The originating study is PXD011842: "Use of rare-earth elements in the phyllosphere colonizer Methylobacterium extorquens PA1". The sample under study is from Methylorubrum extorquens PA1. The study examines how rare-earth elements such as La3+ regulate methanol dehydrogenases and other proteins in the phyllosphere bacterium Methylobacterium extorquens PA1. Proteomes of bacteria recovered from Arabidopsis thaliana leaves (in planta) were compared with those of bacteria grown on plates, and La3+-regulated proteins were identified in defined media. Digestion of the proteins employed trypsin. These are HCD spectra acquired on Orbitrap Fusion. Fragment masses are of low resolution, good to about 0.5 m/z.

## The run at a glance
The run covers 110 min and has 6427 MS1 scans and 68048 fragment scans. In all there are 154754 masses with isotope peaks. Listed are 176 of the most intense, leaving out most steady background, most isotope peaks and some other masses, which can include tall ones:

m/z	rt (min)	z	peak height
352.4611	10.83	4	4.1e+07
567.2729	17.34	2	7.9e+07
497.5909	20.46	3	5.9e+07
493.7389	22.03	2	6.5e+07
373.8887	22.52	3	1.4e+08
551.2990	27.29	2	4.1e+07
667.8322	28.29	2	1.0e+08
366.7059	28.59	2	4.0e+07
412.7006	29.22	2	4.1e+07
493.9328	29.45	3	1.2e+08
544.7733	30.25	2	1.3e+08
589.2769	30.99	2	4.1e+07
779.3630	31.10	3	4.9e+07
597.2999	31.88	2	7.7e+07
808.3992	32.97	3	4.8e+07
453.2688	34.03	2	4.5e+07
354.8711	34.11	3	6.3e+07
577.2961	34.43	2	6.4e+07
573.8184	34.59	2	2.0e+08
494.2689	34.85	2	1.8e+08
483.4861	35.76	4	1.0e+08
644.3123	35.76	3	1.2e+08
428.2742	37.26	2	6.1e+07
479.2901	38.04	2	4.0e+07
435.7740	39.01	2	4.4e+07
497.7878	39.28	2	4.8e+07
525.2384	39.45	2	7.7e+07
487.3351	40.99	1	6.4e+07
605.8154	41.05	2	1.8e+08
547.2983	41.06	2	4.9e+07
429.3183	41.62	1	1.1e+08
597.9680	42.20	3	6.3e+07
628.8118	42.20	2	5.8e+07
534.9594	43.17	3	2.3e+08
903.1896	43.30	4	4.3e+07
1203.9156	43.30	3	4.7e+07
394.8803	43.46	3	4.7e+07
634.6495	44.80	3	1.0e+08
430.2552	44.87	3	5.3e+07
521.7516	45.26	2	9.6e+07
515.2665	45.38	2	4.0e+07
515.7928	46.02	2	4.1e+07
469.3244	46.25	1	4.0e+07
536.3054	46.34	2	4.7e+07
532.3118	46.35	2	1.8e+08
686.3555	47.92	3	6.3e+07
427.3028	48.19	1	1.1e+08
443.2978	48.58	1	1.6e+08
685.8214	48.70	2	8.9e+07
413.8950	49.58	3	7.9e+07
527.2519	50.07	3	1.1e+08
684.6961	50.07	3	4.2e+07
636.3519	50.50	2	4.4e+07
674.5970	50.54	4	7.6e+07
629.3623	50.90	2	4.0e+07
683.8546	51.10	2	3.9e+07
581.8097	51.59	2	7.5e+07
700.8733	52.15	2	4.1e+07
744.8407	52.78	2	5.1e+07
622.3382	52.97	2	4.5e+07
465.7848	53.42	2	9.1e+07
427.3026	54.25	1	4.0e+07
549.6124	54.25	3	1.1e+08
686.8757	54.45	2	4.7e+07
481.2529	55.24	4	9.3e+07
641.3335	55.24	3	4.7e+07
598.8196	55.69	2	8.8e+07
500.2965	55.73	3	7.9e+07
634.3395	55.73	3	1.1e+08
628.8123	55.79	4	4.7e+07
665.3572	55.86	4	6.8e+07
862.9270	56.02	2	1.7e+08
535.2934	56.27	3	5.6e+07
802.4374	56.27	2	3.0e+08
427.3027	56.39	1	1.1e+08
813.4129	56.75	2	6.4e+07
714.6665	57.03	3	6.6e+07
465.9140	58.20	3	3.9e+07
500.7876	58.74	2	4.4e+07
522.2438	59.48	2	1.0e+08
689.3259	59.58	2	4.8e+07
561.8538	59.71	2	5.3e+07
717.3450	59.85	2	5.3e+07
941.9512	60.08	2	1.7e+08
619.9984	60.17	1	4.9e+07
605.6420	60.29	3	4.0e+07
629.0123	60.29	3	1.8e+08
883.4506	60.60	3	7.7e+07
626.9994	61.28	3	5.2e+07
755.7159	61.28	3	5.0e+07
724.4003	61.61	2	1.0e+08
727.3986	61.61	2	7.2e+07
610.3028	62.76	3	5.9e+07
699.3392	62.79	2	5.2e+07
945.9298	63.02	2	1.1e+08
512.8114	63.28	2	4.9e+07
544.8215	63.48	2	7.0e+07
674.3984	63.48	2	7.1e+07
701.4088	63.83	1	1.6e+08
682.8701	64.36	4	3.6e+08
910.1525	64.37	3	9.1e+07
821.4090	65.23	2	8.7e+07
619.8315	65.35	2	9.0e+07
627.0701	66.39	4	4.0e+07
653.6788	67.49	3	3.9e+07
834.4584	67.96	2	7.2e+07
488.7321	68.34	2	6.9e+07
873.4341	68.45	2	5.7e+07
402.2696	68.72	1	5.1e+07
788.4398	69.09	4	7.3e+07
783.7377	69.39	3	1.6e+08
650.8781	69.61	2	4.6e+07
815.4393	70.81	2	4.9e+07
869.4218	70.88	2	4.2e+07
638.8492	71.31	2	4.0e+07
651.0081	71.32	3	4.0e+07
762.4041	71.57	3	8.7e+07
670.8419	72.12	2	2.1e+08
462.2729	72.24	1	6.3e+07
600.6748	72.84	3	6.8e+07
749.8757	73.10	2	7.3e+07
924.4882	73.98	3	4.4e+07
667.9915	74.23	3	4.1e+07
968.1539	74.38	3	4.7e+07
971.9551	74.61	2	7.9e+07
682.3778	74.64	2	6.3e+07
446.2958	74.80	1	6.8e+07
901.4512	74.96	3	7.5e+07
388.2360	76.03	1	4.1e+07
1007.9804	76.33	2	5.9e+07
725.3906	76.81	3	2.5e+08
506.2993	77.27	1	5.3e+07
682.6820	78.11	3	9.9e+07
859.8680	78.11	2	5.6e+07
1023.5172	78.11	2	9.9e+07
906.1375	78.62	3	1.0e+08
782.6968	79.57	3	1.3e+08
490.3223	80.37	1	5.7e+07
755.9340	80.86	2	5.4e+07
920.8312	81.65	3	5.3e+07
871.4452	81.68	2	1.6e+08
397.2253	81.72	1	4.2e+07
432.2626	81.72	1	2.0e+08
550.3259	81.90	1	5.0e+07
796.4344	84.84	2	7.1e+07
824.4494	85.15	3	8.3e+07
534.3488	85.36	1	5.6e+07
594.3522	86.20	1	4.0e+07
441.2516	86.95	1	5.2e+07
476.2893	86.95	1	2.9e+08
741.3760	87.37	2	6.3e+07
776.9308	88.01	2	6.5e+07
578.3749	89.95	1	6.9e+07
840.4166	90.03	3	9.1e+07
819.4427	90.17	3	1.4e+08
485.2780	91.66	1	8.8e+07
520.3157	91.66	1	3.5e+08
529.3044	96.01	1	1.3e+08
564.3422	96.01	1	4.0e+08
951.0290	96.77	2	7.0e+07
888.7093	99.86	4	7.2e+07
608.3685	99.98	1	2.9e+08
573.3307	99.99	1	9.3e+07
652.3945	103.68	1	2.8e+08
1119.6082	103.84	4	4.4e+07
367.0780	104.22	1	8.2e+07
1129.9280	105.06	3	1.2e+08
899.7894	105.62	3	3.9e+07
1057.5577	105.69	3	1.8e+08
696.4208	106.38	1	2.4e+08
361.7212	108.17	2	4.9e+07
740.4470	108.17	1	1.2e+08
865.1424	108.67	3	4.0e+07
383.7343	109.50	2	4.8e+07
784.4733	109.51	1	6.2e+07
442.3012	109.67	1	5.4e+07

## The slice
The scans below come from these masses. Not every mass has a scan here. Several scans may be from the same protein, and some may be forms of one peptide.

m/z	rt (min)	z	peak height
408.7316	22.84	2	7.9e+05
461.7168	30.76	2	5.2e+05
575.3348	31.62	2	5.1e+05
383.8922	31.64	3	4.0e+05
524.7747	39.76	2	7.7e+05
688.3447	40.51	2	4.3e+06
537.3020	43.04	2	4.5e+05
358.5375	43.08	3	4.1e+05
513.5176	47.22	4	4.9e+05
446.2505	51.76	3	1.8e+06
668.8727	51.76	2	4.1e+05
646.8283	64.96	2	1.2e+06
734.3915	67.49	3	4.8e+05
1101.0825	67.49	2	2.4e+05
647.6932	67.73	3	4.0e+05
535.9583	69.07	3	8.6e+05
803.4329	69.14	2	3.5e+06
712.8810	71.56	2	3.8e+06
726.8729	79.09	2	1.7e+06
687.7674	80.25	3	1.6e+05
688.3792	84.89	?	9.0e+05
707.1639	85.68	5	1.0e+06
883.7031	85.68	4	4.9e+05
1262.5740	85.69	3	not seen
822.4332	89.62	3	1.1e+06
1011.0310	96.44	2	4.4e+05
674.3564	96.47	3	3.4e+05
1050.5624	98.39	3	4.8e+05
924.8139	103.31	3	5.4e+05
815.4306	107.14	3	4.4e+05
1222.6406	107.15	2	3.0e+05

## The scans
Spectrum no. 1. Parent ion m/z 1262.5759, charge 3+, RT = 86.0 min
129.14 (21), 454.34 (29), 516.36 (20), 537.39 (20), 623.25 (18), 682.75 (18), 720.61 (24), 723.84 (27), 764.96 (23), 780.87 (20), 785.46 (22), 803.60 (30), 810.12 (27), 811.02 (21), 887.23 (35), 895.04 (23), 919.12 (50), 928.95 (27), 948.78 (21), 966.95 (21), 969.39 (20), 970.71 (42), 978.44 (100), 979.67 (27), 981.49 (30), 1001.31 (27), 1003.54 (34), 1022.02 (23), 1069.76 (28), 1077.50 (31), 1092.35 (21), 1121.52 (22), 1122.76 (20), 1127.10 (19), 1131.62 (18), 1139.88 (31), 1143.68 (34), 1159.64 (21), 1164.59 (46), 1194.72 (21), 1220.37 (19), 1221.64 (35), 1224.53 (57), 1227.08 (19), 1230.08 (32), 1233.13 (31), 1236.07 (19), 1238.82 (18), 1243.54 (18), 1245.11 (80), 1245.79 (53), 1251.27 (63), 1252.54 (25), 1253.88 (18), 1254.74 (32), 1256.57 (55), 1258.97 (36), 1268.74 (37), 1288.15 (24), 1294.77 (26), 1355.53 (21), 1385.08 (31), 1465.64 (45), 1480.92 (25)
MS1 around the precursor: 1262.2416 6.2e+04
Assignments: none made
Shortlist: not identified

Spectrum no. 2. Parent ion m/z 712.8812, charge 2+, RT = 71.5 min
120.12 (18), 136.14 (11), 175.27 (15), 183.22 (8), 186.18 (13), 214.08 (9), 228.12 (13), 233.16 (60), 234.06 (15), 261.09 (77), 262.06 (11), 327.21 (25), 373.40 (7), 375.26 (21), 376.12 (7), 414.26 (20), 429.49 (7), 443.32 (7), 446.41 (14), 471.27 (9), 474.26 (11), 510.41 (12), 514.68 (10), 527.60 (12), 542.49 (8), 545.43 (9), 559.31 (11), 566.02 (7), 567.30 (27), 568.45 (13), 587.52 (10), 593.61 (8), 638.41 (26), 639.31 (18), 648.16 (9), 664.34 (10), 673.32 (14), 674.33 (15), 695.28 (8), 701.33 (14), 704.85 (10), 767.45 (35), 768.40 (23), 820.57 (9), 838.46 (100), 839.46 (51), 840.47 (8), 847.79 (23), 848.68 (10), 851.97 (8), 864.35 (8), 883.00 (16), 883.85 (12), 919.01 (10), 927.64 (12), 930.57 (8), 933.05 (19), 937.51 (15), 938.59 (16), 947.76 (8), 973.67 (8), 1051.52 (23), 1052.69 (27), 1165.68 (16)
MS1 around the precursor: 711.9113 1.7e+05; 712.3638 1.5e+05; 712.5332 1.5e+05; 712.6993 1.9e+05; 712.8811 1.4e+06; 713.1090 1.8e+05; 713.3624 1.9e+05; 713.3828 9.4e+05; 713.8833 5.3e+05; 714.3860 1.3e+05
Assignments:
m/z 175.27: y1 +R
m/z 510.41: y4 +SFT
m/z 567.30: y5 +G
m/z 638.41: y6 +A
m/z 767.45: y7 +E
m/z 838.46: y8 +A
m/z 937.51: y9 +V
m/z 1051.52: y10 +N
m/z 261.09: b2 +IF
m/z 587.52: b5 +LNV
m/z 471.27: b4-NH3
m/z 233.16: a2
m/z 559.31: a5
m/z 120.12: Imm-F
m/z 568.45: y5 13C
m/z 839.46: y8 13C
Shortlist:
#1 IFLNVAEAGSFTR [almost certain]

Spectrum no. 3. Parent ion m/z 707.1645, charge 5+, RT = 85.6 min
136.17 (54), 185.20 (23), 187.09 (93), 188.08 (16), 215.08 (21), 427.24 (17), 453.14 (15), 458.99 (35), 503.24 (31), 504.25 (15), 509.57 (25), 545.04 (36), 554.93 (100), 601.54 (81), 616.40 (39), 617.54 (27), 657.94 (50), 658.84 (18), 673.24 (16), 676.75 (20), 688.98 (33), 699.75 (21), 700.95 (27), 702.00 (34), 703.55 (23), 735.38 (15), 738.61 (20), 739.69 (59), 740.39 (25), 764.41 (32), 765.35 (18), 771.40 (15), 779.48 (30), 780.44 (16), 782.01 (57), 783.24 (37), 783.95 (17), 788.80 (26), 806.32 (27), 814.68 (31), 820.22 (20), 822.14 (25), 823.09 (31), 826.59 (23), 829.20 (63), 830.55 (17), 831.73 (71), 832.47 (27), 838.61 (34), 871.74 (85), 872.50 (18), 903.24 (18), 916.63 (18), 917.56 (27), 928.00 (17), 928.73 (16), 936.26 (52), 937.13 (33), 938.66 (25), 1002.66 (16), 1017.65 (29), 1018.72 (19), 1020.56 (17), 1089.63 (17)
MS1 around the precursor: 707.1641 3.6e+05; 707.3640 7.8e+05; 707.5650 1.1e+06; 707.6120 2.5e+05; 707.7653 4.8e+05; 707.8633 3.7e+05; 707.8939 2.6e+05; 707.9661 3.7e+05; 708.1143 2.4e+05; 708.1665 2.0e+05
Assignments:
m/z 503.24: y5
m/z 616.40: y6 +L
m/z 779.48: y7 +Y
m/z 916.63: y8 +H
m/z 458.99: y8++
m/z 1017.65: y9 +T
m/z 509.57: y9++
m/z 545.04: y10++ +A
m/z 601.54: y11++ +L
m/z 657.94: y12++ +L
m/z 739.69: y13++ +Y
m/z 831.73: y15++ +PS
m/z 215.08: b2 +TI
m/z 814.68: b15++
m/z 871.74: b16++ +N
m/z 936.26: b17++ +E
m/z 740.39: b20+++ +PSY
m/z 187.09: a2
m/z 136.17: Imm-Y
m/z 780.44: y7 13C
m/z 1018.72: y9 13C
Shortlist:
#1 TISDLDEHRLVSFGGNEPSYLLATHYLASIGR [almost certain]

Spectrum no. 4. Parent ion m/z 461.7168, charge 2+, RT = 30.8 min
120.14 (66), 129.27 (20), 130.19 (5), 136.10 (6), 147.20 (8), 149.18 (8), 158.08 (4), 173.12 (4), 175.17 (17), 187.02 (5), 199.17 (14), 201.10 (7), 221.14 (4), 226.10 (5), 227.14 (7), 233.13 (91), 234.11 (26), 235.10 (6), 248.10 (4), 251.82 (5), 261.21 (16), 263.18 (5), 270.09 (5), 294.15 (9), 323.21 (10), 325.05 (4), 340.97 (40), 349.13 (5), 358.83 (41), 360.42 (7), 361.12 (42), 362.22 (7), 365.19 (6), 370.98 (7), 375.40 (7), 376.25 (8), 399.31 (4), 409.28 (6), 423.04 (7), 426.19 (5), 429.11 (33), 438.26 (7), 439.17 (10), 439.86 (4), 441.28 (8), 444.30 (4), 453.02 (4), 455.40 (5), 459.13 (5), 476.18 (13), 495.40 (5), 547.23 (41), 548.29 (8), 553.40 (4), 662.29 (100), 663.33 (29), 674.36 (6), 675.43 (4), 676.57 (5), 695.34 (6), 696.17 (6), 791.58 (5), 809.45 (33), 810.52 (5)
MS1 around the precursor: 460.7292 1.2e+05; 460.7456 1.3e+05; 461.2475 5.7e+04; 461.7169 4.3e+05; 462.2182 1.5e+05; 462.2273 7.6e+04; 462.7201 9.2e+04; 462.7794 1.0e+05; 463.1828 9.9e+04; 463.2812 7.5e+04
Assignments:
m/z 175.17: y1 +R
m/z 361.12: y3 +GE
m/z 476.18: y4 +D
m/z 547.23: y5 +A
m/z 662.29: y6 +D
m/z 809.45: y7 +F
m/z 261.21: b2 +LF
m/z 376.25: b3 +D
m/z 158.08: y1-NH3
m/z 233.13: a2
m/z 120.14: Imm-F
m/z 362.22: y3 13C
m/z 548.29: y5 13C
m/z 663.33: y6 13C
m/z 810.52: y7 13C
Shortlist:
#1 LFDADGER [almost certain]

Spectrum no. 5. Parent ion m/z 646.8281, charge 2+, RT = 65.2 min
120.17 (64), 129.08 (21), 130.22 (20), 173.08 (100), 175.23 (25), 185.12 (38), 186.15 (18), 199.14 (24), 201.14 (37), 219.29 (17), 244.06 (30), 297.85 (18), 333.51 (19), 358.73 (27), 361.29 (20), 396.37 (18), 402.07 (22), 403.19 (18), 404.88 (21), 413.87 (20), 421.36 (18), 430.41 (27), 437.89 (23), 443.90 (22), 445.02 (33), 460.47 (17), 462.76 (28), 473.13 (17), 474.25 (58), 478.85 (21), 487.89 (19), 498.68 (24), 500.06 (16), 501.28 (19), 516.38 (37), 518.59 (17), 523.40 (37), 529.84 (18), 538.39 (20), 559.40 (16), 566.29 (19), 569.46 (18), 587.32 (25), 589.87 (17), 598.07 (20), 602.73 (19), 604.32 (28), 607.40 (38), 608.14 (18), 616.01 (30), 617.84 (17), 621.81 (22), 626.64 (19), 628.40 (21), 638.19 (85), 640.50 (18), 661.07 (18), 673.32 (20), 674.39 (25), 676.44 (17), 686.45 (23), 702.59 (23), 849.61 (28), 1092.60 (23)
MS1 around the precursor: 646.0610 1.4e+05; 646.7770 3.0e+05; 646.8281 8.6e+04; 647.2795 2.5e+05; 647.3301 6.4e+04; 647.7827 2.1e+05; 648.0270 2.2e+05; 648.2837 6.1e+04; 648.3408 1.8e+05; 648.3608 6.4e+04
Assignments:
m/z 175.23: y1 +R
m/z 474.25: y4 +GIE
m/z 587.32: y5 +I
m/z 702.59: y6 +D
m/z 849.61: y7 +F
m/z 1092.60: y9 +EN
m/z 201.14: b2 +SI
m/z 173.08: a2
m/z 638.19: prec-H2O++
m/z 120.17: Imm-F
Shortlist:
#1 SIENFDIGIER [almost certain]

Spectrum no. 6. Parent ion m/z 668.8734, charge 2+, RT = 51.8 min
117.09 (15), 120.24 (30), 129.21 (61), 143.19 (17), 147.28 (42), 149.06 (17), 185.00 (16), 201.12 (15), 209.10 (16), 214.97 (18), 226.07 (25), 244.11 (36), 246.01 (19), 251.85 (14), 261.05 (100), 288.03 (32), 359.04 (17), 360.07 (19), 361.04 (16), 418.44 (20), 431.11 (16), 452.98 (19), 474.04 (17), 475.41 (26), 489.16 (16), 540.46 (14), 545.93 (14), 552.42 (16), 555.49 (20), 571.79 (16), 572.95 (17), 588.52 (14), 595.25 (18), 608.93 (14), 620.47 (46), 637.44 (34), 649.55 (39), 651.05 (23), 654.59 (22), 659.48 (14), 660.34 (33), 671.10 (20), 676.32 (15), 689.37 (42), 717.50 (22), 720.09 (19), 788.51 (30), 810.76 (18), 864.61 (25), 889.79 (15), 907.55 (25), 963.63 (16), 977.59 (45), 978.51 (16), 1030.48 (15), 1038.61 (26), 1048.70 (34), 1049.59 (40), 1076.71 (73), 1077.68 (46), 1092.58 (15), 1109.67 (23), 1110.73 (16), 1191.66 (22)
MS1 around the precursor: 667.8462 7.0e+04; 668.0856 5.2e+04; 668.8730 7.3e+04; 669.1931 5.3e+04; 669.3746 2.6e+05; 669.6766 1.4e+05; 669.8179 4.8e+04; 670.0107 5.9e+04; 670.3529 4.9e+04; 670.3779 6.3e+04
Assignments:
m/z 147.28: y1 +K
m/z 261.05: y2 +N
m/z 620.47: y5 +FLV
m/z 1038.61: y8 +FRD
m/z 1109.67: y9 +A
m/z 555.49: y9++
m/z 864.61: b7
m/z 977.59: b8 +L
m/z 1076.71: b9 +V
m/z 129.21: y1-H2O
m/z 717.50: b6 or y6-H2O
m/z 660.34: prec-H2O++
m/z 120.24: Imm-F
m/z 978.51: b8 13C
m/z 1077.68: b9 13C
m/z 1110.73: y9 13C
Shortlist:
#1 VQAFRDFLVNK [almost certain]

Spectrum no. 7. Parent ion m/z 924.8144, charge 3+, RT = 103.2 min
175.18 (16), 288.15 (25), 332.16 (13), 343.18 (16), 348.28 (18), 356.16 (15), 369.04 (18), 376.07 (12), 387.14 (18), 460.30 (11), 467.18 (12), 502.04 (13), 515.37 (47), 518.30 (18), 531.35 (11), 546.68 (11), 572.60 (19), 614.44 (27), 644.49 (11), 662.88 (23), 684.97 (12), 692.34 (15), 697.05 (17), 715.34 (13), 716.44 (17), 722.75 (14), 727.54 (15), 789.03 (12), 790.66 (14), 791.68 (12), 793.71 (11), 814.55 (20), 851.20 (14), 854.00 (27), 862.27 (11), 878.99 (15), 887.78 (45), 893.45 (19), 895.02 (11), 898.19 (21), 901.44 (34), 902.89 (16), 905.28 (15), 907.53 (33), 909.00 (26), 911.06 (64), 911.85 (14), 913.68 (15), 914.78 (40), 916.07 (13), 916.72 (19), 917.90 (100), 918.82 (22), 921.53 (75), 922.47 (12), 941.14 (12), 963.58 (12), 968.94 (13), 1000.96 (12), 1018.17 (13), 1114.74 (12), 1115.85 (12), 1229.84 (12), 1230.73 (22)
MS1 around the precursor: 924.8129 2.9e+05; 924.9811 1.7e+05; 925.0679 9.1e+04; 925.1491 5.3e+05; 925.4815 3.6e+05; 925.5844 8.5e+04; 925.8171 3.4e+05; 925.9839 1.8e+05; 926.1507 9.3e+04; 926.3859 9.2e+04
Assignments:
m/z 175.18: y1 +R
m/z 288.15: y2 +L
m/z 515.37: y4 +QV
m/z 614.44: y5 +V
m/z 727.54: y6 +L
m/z 814.55: y7 +S
m/z 1114.74: y10 +GNE
m/z 887.78: y16++
m/z 1000.96: y18++ +IL
m/z 332.16: b3 +AME
m/z 460.30: b5 +AG
m/z 715.34: b8 +VGV
Shortlist:
#1 AMEAGVGVGILPDYAVDGNESLVQVLR [almost certain]

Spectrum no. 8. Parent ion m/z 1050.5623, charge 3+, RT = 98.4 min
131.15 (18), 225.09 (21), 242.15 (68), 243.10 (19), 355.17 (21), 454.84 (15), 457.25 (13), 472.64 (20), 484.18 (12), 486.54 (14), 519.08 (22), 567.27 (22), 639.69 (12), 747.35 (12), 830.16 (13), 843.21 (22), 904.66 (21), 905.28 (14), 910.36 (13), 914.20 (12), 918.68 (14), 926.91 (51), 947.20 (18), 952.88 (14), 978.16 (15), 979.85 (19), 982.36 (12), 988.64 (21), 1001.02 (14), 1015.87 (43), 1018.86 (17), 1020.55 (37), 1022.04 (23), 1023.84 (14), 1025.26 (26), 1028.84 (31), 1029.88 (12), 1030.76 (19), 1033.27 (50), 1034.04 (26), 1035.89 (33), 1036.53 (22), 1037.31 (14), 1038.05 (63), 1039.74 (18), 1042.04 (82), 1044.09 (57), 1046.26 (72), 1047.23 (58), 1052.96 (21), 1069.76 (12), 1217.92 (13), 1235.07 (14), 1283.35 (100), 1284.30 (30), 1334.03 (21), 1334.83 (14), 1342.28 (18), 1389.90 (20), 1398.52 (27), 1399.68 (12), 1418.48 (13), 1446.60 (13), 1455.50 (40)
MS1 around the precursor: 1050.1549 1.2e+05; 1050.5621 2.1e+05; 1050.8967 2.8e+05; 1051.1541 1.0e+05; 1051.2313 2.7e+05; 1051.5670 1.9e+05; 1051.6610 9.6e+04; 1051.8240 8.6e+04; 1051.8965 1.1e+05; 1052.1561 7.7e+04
Assignments:
m/z 747.35: y7
m/z 978.16: y18++
m/z 1035.89: y19++ +D
m/z 1235.07: y23++
m/z 1283.35: y24++ +P
m/z 1334.03: y25++ +T
m/z 1398.52: y26++ +E
m/z 242.15: b2 +LQ
m/z 355.17: b3 +I
m/z 484.18: b4 +E
m/z 225.09: b2-NH3
m/z 567.27: b5-H2O
Shortlist:
#1 LQIETPATLIDVNRLPLAEVTDTEDGGLR [highly likely]

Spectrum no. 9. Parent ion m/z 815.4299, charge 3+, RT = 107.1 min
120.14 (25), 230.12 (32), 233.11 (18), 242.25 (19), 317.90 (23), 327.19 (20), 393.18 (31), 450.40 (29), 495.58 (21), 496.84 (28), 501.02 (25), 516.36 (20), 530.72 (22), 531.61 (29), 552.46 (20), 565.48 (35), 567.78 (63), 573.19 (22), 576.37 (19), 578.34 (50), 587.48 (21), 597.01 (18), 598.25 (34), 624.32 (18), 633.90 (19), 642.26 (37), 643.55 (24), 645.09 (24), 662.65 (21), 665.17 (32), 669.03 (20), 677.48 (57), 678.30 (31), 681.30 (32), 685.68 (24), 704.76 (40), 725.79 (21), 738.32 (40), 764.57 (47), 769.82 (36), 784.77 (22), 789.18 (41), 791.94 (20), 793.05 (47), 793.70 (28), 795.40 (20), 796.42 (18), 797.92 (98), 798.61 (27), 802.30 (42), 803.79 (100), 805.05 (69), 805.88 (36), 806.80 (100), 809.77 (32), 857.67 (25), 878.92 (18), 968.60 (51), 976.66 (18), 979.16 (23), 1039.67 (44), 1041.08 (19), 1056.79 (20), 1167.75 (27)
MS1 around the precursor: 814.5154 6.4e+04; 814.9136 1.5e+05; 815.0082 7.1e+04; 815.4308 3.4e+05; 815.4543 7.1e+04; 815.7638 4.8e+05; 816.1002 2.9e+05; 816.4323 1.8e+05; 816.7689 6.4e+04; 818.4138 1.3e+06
Assignments:
m/z 450.40: y3 +FQR
m/z 578.34: y4 +Q
m/z 677.48: y5 +V
m/z 968.60: y7 +YQ
m/z 1039.67: y8 +A
m/z 1167.75: y9 +Q
m/z 230.12: b2 +TQ
m/z 393.18: b3 +Y
m/z 809.77: prec-H2O+++
m/z 120.14: Imm-F
m/z 678.30: y5 13C
Shortlist:
#1 TQYLQNVLGFLQAYQVQFQR [almost certain]

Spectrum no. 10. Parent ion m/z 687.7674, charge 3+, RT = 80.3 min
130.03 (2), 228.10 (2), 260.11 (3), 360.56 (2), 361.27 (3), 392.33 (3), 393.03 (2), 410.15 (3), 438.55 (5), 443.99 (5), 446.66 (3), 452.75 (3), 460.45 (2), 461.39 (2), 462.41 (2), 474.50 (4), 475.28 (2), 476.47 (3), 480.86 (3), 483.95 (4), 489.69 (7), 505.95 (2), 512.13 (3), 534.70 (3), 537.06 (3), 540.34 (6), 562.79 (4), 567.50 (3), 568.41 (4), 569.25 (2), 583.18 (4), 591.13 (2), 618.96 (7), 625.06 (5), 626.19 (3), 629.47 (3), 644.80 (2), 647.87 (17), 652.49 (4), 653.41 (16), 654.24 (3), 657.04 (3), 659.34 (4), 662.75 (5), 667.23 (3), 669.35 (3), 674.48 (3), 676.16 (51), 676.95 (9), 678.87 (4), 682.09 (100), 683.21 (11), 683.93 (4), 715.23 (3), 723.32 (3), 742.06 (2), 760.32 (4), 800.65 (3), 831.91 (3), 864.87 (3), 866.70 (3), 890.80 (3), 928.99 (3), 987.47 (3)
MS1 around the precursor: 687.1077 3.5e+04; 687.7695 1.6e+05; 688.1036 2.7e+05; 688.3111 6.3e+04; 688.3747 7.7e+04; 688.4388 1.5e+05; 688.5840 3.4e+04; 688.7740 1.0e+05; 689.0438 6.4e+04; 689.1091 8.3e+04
Assignments: none made
Shortlist: unidentified

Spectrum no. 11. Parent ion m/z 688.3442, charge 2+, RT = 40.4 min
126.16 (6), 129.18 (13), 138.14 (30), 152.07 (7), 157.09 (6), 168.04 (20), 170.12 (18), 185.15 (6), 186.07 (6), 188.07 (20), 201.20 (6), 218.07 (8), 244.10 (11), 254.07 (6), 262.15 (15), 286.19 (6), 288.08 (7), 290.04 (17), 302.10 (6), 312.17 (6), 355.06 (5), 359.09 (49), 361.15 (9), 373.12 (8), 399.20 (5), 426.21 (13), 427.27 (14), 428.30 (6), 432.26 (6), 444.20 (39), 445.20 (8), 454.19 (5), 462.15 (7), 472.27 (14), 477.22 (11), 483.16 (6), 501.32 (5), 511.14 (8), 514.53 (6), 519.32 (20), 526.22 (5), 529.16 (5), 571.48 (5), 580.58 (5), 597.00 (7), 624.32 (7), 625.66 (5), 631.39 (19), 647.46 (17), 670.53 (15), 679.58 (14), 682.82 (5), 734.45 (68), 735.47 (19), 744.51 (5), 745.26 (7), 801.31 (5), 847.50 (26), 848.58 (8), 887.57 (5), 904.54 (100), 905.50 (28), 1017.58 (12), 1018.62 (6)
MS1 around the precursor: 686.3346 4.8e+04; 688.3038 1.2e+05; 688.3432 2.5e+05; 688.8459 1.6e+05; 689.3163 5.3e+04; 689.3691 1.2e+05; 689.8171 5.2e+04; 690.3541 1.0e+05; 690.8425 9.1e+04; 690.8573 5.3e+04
Assignments:
m/z 262.15: y2 +SR
m/z 361.15: y3 +V
m/z 432.26: y4 +A
m/z 519.32: y5 +S
m/z 647.46: y6 +Q
m/z 734.45: y7 +S
m/z 847.50: y8 +L
m/z 904.54: y9 +G
m/z 1017.58: y10 +I
m/z 129.18: b2 +AG
m/z 244.10: b3 +D
m/z 359.09: b4 +D
m/z 472.27: b5 +I
m/z 529.16: b6 +G
m/z 157.09: y1-H2O
m/z 887.57: y9-NH3
m/z 454.19: b5-H2O
m/z 511.14: b6-H2O
m/z 444.20: a5
m/z 679.58: prec-H2O++
m/z 735.47: y7 13C
m/z 848.58: y8 13C
m/z 905.50: y9 13C
m/z 1018.62: y10 13C
Shortlist:
#1 AGDDIGLSQSAVSR [almost certain]

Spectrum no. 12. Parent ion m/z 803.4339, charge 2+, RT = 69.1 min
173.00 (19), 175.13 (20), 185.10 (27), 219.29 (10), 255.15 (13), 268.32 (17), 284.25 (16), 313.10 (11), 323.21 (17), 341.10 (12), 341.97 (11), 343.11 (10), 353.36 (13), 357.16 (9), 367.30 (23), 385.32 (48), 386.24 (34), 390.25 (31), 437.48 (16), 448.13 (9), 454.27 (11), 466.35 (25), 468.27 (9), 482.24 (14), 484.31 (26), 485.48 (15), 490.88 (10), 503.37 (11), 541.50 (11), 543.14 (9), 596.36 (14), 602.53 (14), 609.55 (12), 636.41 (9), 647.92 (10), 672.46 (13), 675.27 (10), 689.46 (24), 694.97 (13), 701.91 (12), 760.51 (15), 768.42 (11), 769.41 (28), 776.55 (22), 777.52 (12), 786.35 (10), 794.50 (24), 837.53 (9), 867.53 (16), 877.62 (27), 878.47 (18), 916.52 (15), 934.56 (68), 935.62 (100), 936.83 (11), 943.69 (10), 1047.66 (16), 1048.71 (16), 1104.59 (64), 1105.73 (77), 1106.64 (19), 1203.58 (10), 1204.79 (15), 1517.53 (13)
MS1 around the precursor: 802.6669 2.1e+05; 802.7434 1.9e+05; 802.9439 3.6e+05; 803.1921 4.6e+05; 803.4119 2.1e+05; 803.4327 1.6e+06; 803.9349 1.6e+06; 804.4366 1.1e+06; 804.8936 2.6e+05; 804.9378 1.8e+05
Assignments:
m/z 175.13: y1 +R
m/z 390.25: y3 +SQ
m/z 503.37: y4 +L
m/z 689.46: y5 +W
m/z 776.55: y6 +S
m/z 877.62: y7 +T
m/z 934.56: y8 +G
m/z 1047.66: y9 +L
m/z 1104.59: y10 +G
m/z 1203.58: y11 +V
m/z 602.53: y11++
m/z 672.46: b7
m/z 916.52: y8-H2O
m/z 284.25: b3-H2O
m/z 385.32: b4-H2O
m/z 484.31: b5-H2O
m/z 794.50: prec-H2O++
m/z 777.52: y6 13C
m/z 878.47: y7 13C
Shortlist:
#1 VTTTVGLGTSWLSQR [almost certain]

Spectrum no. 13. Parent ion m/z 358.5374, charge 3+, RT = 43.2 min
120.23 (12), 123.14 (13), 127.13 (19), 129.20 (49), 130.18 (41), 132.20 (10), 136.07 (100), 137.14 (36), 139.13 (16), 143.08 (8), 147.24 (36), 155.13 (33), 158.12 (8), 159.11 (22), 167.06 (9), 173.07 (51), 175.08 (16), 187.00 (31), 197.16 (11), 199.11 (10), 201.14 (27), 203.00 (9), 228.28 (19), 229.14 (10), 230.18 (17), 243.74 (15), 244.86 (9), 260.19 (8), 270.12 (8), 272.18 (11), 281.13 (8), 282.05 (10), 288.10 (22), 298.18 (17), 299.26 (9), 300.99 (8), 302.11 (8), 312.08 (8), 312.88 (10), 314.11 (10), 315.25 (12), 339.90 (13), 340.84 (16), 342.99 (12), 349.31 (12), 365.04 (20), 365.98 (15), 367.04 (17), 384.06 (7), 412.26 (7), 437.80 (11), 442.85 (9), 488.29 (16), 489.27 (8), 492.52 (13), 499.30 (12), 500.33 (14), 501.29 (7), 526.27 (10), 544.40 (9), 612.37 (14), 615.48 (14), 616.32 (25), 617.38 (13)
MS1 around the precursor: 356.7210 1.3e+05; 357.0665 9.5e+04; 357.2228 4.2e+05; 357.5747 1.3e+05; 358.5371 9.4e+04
Assignments:
m/z 147.24: y1 +K
m/z 260.19: y2 +I
m/z 488.29: y4 +DI
m/z 616.32: y5 +K
m/z 201.14: b2 +AE
m/z 272.18: b3 +A
m/z 129.20: y1-H2O
m/z 173.07: a2
m/z 159.11: Imm-W
m/z 617.38: y5 13C
Shortlist:
#1 AEAWKDIIK [highly likely]

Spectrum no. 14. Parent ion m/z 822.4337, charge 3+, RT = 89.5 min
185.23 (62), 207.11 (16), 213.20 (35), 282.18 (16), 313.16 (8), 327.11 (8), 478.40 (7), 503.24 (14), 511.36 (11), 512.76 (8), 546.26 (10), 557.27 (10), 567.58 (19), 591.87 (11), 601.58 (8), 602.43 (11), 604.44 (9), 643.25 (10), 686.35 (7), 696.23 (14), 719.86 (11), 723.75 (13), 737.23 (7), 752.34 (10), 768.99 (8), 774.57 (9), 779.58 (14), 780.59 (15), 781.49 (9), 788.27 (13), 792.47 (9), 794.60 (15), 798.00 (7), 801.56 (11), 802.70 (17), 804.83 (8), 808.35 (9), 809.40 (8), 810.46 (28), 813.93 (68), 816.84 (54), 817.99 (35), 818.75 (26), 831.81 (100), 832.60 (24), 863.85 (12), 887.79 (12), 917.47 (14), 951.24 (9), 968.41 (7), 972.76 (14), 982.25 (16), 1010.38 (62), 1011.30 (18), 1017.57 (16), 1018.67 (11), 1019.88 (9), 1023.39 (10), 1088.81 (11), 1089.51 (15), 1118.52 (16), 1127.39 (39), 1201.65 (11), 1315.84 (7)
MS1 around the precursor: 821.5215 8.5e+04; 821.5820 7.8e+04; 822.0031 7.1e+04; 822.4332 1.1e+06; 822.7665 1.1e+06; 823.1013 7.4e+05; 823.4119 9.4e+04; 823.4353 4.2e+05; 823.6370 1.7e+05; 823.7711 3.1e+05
Compared with scan 3, the neutral mass is about 1066.51 Da lighter. Recurring here: scan 3's y5, y7, y11++ and y15++.
Assignments:
m/z 503.24: y5
m/z 779.58: y7 +YL
m/z 1088.81: y10 +ATH
m/z 1201.65: y11 +L
m/z 601.58: y11++
m/z 831.81: y15++
m/z 1010.38: y19++
m/z 1127.39: y21++ +SF
m/z 213.20: b2 +LV
m/z 982.25: b18++
m/z 282.18: b3-H2O
m/z 567.58: b11-H2O++
m/z 185.23: a2
m/z 1017.57: y9 or b19++
m/z 816.84: prec-H2O+++
Shortlist:
#1 LVSFGGNEPSYLLATHYLASIGR [highly likely]

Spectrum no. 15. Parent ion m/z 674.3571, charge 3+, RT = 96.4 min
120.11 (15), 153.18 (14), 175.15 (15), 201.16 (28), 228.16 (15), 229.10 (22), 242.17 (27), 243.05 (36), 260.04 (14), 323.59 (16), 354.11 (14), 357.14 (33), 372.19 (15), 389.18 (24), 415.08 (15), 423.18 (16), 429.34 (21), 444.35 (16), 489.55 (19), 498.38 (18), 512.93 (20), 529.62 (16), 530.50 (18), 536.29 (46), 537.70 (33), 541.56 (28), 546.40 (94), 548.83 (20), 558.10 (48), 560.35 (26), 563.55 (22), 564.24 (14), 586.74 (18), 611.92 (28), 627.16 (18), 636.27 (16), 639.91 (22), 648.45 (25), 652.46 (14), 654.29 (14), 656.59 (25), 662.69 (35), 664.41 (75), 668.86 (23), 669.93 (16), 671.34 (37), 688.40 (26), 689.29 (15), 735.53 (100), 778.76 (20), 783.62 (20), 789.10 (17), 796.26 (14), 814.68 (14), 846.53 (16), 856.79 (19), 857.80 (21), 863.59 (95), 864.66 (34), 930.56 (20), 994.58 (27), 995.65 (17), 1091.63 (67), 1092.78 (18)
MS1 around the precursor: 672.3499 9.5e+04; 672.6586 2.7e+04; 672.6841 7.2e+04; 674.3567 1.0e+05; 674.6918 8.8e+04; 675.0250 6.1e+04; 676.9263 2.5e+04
Assignments:
m/z 175.15: y1 +R
m/z 389.18: y3 +TL
m/z 536.29: y4 +F
m/z 664.41: y5 +Q
m/z 735.53: y6 +A
m/z 863.59: y7 +Q
m/z 994.58: y8 +M
m/z 1091.63: y9 +P
m/z 546.40: y9++
m/z 242.17: b2 +LQ
m/z 688.40: b6
m/z 930.56: b8 +LE
m/z 846.53: y7-NH3
m/z 671.34: b6-NH3
m/z 120.11: Imm-F
m/z 689.29: b6 13C
m/z 864.66: y7 13C
m/z 995.65: y8 13C
m/z 1092.78: y9 13C
Shortlist:
#1 LQEFGLLEPMQAQFTLR [almost certain]

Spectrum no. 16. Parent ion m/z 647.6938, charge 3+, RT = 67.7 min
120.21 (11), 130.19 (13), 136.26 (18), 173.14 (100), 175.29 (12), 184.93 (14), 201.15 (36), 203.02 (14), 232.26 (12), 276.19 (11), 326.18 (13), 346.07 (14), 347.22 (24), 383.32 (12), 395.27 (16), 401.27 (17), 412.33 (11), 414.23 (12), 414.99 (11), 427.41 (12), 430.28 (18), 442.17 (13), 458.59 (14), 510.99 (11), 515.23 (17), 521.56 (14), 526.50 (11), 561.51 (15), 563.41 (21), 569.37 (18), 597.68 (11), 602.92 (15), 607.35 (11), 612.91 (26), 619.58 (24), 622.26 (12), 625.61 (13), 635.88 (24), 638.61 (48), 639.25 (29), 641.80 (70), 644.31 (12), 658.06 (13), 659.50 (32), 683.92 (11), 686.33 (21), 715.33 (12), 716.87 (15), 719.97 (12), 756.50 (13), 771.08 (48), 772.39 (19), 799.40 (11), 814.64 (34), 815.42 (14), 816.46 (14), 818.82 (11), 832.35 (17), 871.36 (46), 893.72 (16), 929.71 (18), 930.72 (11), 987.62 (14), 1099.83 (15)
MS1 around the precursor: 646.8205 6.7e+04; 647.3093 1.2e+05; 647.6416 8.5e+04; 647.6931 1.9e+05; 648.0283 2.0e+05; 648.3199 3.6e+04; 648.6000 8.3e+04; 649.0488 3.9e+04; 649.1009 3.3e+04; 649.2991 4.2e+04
Assignments:
m/z 175.29: y1 +R
m/z 515.23: y4 +LVK
m/z 816.46: y7 +DDA
m/z 929.71: y8 +I
m/z 1099.83: y10 +VA
m/z 658.06: y13++ +SGA
m/z 771.08: y15++ +PE
m/z 814.64: y16++ +S
m/z 871.36: y17++ +L
m/z 201.15: b2 +TV
m/z 401.27: b4 +LS
m/z 563.41: b12++
m/z 569.37: y5-NH3
m/z 799.40: y7-NH3
m/z 383.32: b4-H2O
m/z 173.14: a2
m/z 641.80: prec-H2O+++
m/z 930.72: y8 13C
Shortlist:
#1 TVLSPESGAVAIDDALVKR [almost certain]

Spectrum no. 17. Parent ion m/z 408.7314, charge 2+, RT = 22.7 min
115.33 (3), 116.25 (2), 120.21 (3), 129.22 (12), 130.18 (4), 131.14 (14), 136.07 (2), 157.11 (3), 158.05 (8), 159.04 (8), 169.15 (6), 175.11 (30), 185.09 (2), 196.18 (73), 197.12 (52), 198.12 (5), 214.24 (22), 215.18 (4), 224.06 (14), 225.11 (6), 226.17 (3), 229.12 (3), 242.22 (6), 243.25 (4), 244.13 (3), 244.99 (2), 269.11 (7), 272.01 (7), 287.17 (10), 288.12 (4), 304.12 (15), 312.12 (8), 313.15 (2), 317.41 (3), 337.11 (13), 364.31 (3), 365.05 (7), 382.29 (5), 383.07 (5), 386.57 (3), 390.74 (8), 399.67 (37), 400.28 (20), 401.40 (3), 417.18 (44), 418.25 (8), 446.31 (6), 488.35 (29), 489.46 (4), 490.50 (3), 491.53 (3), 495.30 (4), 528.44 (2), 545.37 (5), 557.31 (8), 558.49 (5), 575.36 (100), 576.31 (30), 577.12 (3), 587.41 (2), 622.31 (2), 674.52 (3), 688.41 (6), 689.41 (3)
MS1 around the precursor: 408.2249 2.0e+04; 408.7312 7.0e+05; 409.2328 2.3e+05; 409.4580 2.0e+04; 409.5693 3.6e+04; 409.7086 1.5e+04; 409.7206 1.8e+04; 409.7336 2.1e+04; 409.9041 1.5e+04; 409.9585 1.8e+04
Assignments:
m/z 175.11: y1 +R
m/z 304.12: y2 +E
m/z 417.18: y3 +L
m/z 488.35: y4 +A
m/z 575.36: y5 +S
m/z 688.41: y6 +I
m/z 242.22: b2 +QI
m/z 157.11: y1-H2O
m/z 158.05: y1-NH3
m/z 287.17: y2-NH3
m/z 557.31: y5-H2O
m/z 224.06: b2-H2O
m/z 312.12: b3-NH3
m/z 382.29: b4-H2O
m/z 495.30: b5-H2O
m/z 214.24: a2
m/z 399.67: prec-H2O++
m/z 418.25: y3 13C
m/z 489.46: y4 13C
m/z 576.31: y5 13C
Shortlist:
#1 QISALER [highly likely]

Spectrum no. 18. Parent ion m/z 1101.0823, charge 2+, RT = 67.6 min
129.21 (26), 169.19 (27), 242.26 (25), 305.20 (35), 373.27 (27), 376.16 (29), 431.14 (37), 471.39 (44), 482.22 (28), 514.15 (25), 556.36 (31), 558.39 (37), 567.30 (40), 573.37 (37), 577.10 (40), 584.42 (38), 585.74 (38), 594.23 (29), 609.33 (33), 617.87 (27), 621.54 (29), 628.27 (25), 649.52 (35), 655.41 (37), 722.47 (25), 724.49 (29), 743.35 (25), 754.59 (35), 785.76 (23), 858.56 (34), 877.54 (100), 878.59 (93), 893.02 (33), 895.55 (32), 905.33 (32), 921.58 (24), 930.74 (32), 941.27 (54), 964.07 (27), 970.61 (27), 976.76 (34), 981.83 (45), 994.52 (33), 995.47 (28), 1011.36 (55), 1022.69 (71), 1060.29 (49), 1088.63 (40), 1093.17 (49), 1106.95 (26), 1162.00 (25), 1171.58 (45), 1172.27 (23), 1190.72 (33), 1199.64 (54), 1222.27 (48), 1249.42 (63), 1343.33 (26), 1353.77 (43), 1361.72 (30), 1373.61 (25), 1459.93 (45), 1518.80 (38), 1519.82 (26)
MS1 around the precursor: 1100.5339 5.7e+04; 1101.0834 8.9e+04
Assignments:
m/z 305.20: y3 +SAK
m/z 376.16: y4 +A
m/z 877.54: y9
m/z 1190.72: y12 +NAQ
m/z 1518.80: y16
m/z 895.55: y19++ +TAV
m/z 584.42: b7
m/z 129.21: y1-H2O
m/z 722.47: b9-H2O
m/z 1519.82: y16 13C
Shortlist:
#1 LALGGTAVGTGINAQPGFAEASAK [highly likely]

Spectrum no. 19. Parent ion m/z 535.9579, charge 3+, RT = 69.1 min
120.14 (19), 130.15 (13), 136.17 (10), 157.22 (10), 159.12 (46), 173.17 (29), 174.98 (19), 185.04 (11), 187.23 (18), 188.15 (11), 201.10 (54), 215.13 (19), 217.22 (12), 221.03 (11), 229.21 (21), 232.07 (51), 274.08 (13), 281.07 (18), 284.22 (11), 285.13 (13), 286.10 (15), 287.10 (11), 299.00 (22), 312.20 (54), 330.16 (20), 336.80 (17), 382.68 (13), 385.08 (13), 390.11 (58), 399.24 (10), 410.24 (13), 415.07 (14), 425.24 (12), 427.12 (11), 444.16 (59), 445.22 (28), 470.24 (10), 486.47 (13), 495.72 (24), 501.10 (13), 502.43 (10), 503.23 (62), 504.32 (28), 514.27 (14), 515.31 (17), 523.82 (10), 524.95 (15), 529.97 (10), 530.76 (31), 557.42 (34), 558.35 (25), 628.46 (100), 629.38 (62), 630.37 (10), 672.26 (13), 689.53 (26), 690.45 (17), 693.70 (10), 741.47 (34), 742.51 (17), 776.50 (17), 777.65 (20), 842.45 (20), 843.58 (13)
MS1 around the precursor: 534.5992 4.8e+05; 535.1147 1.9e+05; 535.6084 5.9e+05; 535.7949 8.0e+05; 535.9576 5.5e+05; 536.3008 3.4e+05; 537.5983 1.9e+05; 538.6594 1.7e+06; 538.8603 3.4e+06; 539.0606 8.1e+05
The same neutral mass as scan 12, in a different charge state and at about the same time. Shared peaks include scan 12's y1, y3 and y4.
Assignments:
m/z 174.98: y1 +R
m/z 390.11: y3 +SQ
m/z 503.23: y4 +L
m/z 201.10: b2 +VT
m/z 336.80: b7++
m/z 286.10: y2-NH3
m/z 274.08: a3
m/z 672.26: b7 or y5-NH3
m/z 529.97: prec-H2O+++
m/z 159.12: Imm-W
m/z 504.32: y4 13C
Shortlist:
#1 VTTTVGLGTSWLSQR [almost certain]

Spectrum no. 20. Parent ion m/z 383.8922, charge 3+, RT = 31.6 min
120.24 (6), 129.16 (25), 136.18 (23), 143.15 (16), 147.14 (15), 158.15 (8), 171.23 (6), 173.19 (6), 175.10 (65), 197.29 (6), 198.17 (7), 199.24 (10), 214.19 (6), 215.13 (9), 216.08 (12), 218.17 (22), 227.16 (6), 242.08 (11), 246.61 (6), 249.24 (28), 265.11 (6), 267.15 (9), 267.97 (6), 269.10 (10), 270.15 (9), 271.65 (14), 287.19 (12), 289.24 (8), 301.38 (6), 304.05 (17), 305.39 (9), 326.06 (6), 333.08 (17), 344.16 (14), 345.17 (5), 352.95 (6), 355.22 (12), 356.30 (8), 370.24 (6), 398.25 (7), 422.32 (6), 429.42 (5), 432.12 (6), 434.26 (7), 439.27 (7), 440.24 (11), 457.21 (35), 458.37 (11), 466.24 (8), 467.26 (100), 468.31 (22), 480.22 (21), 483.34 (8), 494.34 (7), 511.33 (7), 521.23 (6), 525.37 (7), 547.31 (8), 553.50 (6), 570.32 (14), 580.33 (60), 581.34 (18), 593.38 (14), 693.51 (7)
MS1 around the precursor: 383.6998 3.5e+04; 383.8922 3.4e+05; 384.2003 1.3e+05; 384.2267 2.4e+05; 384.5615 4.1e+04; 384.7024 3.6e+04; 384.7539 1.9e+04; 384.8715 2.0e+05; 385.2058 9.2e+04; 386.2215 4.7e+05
Assignments:
m/z 175.10: y1 +R
m/z 304.05: y2 +E
m/z 467.26: y3 +Y
m/z 580.33: y4 +I
m/z 693.51: y5 +L
m/z 216.08: b2 +SK
m/z 344.16: b3 +Q
m/z 457.21: b4 +L
m/z 570.32: b5 +L
m/z 198.17: b2-H2O
m/z 439.27: b4-H2O
m/z 136.18: Imm-Y
m/z 458.37: b4 13C
m/z 468.31: y3 13C
m/z 581.34: y4 13C
Shortlist:
#1 SKQLLIYER [almost certain]

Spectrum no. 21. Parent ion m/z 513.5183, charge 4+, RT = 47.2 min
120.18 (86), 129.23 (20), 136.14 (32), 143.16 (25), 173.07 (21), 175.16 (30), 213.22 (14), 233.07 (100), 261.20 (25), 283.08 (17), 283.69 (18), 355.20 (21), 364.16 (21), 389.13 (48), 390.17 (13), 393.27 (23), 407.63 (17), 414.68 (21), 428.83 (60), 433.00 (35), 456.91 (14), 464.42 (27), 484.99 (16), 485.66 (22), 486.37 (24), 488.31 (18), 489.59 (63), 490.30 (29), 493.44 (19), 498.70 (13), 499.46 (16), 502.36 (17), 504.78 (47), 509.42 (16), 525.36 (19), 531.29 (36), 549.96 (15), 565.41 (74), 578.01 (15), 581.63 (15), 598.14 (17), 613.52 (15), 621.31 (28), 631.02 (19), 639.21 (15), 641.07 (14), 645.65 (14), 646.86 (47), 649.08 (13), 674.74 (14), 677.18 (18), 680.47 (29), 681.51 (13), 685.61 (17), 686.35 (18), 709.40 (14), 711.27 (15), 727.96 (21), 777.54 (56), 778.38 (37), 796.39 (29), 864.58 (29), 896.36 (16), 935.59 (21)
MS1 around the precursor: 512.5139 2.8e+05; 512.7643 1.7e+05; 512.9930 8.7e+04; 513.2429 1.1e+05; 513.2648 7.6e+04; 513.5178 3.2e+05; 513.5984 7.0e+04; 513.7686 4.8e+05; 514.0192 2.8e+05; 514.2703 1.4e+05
Assignments:
m/z 175.16: y1 +R
m/z 565.41: y4 +YVK
m/z 680.47: y5 +D
m/z 777.54: y6 +P
m/z 864.58: y7 +S
m/z 433.00: y7++
m/z 935.59: y8 +A
m/z 531.29: y13+++
m/z 896.36: y15++ +TV
m/z 646.86: y16+++ +F
m/z 261.20: b2 +LF
m/z 686.35: b12++
m/z 549.96: b9-H2O++
m/z 485.66: b8++ or y12+++
m/z 509.42: prec-H2O++++
m/z 120.18: Imm-F
m/z 136.14: Imm-Y
m/z 681.51: y5 13C
Shortlist:
#1 LFTVHYHAFASPDYVKR [almost certain]

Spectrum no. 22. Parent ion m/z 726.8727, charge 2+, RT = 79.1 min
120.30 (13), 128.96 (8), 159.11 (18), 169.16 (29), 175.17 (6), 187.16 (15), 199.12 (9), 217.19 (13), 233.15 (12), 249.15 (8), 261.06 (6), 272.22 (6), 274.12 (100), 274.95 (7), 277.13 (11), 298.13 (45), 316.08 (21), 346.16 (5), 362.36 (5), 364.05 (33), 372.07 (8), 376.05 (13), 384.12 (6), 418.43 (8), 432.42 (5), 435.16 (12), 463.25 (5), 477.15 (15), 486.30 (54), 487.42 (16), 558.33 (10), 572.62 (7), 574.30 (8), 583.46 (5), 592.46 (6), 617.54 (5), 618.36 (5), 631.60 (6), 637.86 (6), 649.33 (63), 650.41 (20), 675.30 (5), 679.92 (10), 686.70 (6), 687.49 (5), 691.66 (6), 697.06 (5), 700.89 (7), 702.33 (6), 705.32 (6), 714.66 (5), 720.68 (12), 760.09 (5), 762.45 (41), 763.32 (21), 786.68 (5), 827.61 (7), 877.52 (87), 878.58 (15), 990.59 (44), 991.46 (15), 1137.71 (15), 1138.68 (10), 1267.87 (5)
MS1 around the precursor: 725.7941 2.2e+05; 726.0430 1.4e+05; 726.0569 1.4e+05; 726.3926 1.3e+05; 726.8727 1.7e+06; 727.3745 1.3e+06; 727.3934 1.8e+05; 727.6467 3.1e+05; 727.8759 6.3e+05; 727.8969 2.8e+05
Assignments:
m/z 175.17: y1 +R
m/z 274.12: y2 +V
m/z 486.30: y4 +PD
m/z 649.33: y5 +Y
m/z 762.45: y6 +L
m/z 877.52: y7 +D
m/z 990.59: y8 +L
m/z 1137.71: y9 +F
m/z 187.16: b2 +VS
m/z 316.08: b3 +E
m/z 463.25: b4 +F
m/z 169.16: b2-H2O
m/z 298.13: b3-H2O
m/z 558.33: b5-H2O
m/z 159.11: a2
m/z 120.30: Imm-F
m/z 487.42: y4 13C
m/z 650.41: y5 13C
m/z 763.32: y6 13C
m/z 878.58: y7 13C
m/z 991.46: y8 13C
m/z 1138.68: y9 13C
Shortlist:
#1 VSEFLDLYPDVR [almost certain]

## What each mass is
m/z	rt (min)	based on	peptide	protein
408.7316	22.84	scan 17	QISALER	LysR family transcriptional regulator (A0A1S1NXM7)
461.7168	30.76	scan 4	LFDADGER	SapC family protein (A0AAX3WLK2)
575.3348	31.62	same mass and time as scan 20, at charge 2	SKQLLIYER	SapC family protein (A0AAX3WLK2)
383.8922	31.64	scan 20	SKQLLIYER	SapC family protein (A0AAX3WLK2)
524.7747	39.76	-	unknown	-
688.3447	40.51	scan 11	AGDDIGLSQSAVSR	LysR family transcriptional regulator (A0A1S1NXM7)
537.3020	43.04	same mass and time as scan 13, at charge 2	AEAWKDIIK	fumC
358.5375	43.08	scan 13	AEAWKDIIK	fumC
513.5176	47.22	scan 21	LFTVHYHAFASPDYVKR	LysR family transcriptional regulator (A0A1S1NXM7)
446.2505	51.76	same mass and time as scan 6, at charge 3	VQAFRDFLVNK	LysR family transcriptional regulator (A0A1S1NXM7)
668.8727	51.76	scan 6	VQAFRDFLVNK	LysR family transcriptional regulator (A0A1S1NXM7)
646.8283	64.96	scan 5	SIENFDIGIER	fumC
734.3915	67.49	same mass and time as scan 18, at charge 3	LALGGTAVGTGINAQPGFAEASAK	fumC
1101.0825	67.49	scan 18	LALGGTAVGTGINAQPGFAEASAK	fumC
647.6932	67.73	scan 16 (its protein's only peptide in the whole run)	TVLSPESGAVAIDDALVKR	Cytochrome C oxidase Cbb3 (A0A1S1P930) (rests on one peptide)
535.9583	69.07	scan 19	VTTTVGLGTSWLSQR	LysR family transcriptional regulator (A0A1S1NXM7)
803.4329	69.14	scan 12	VTTTVGLGTSWLSQR	LysR family transcriptional regulator (A0A1S1NXM7)
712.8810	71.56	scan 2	IFLNVAEAGSFTR	LysR family transcriptional regulator (A0A1S1NXM7)
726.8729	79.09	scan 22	VSEFLDLYPDVR	LysR family transcriptional regulator (A0A1S1NXM7)
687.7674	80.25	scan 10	unknown	-
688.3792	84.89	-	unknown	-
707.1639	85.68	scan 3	TISDLDEHRLVSFGGNEPSYLLATHYLASIGR	LysR family transcriptional regulator (A0A1S1NXM7)
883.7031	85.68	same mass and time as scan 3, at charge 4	TISDLDEHRLVSFGGNEPSYLLATHYLASIGR	LysR family transcriptional regulator (A0A1S1NXM7)
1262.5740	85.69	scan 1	unknown	-
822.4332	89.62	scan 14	LVSFGGNEPSYLLATHYLASIGR	LysR family transcriptional regulator (A0A1S1NXM7)
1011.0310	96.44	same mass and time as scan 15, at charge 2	LQEFGLLEPMQAQFTLR	SapC family protein (A0AAX3WLK2)
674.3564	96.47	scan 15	LQEFGLLEPMQAQFTLR	SapC family protein (A0AAX3WLK2)
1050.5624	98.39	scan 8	LQIETPATLIDVNRLPLAEVTDTEDGGLR	Xanthine dehydrogenase (A0A1S1NYJ1)
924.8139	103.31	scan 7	AMEAGVGVGILPDYAVDGNESLVQVLR	LysR family transcriptional regulator (A0A1S1NXM7)
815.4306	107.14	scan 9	TQYLQNVLGFLQAYQVQFQR	SapC family protein (A0AAX3WLK2)
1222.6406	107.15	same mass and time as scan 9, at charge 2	TQYLQNVLGFLQAYQVQFQR	SapC family protein (A0AAX3WLK2)

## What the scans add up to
- Scans 2, 3, 6, 7, 11, 12, 14, 17, 19, 21 and 22: 10 peptides of LysR family transcriptional regulator (BK022_18770, A0A1S1NXM7, Methylorubrum extorquens). These scans cover residues 8-41, 95-121, 157-173, 179-210, 231-257 and 280-290 of its 296 residues.
- Scans 4, 9, 15 and 20: 4 peptides of SapC family protein (KEC54_13510, A0AAX3WLK2, Methylorubrum extorquens). These scans cover residues 2-10, 134-161 and 169-185 of its 266 residues.
- Scans 5, 13 and 18: 3 peptides of Fumarate hydratase class II (fumC, A0AAX3WJ48, Methylorubrum extorquens). These scans cover residues 75-85, 221-229 and 271-294 of its 513 residues.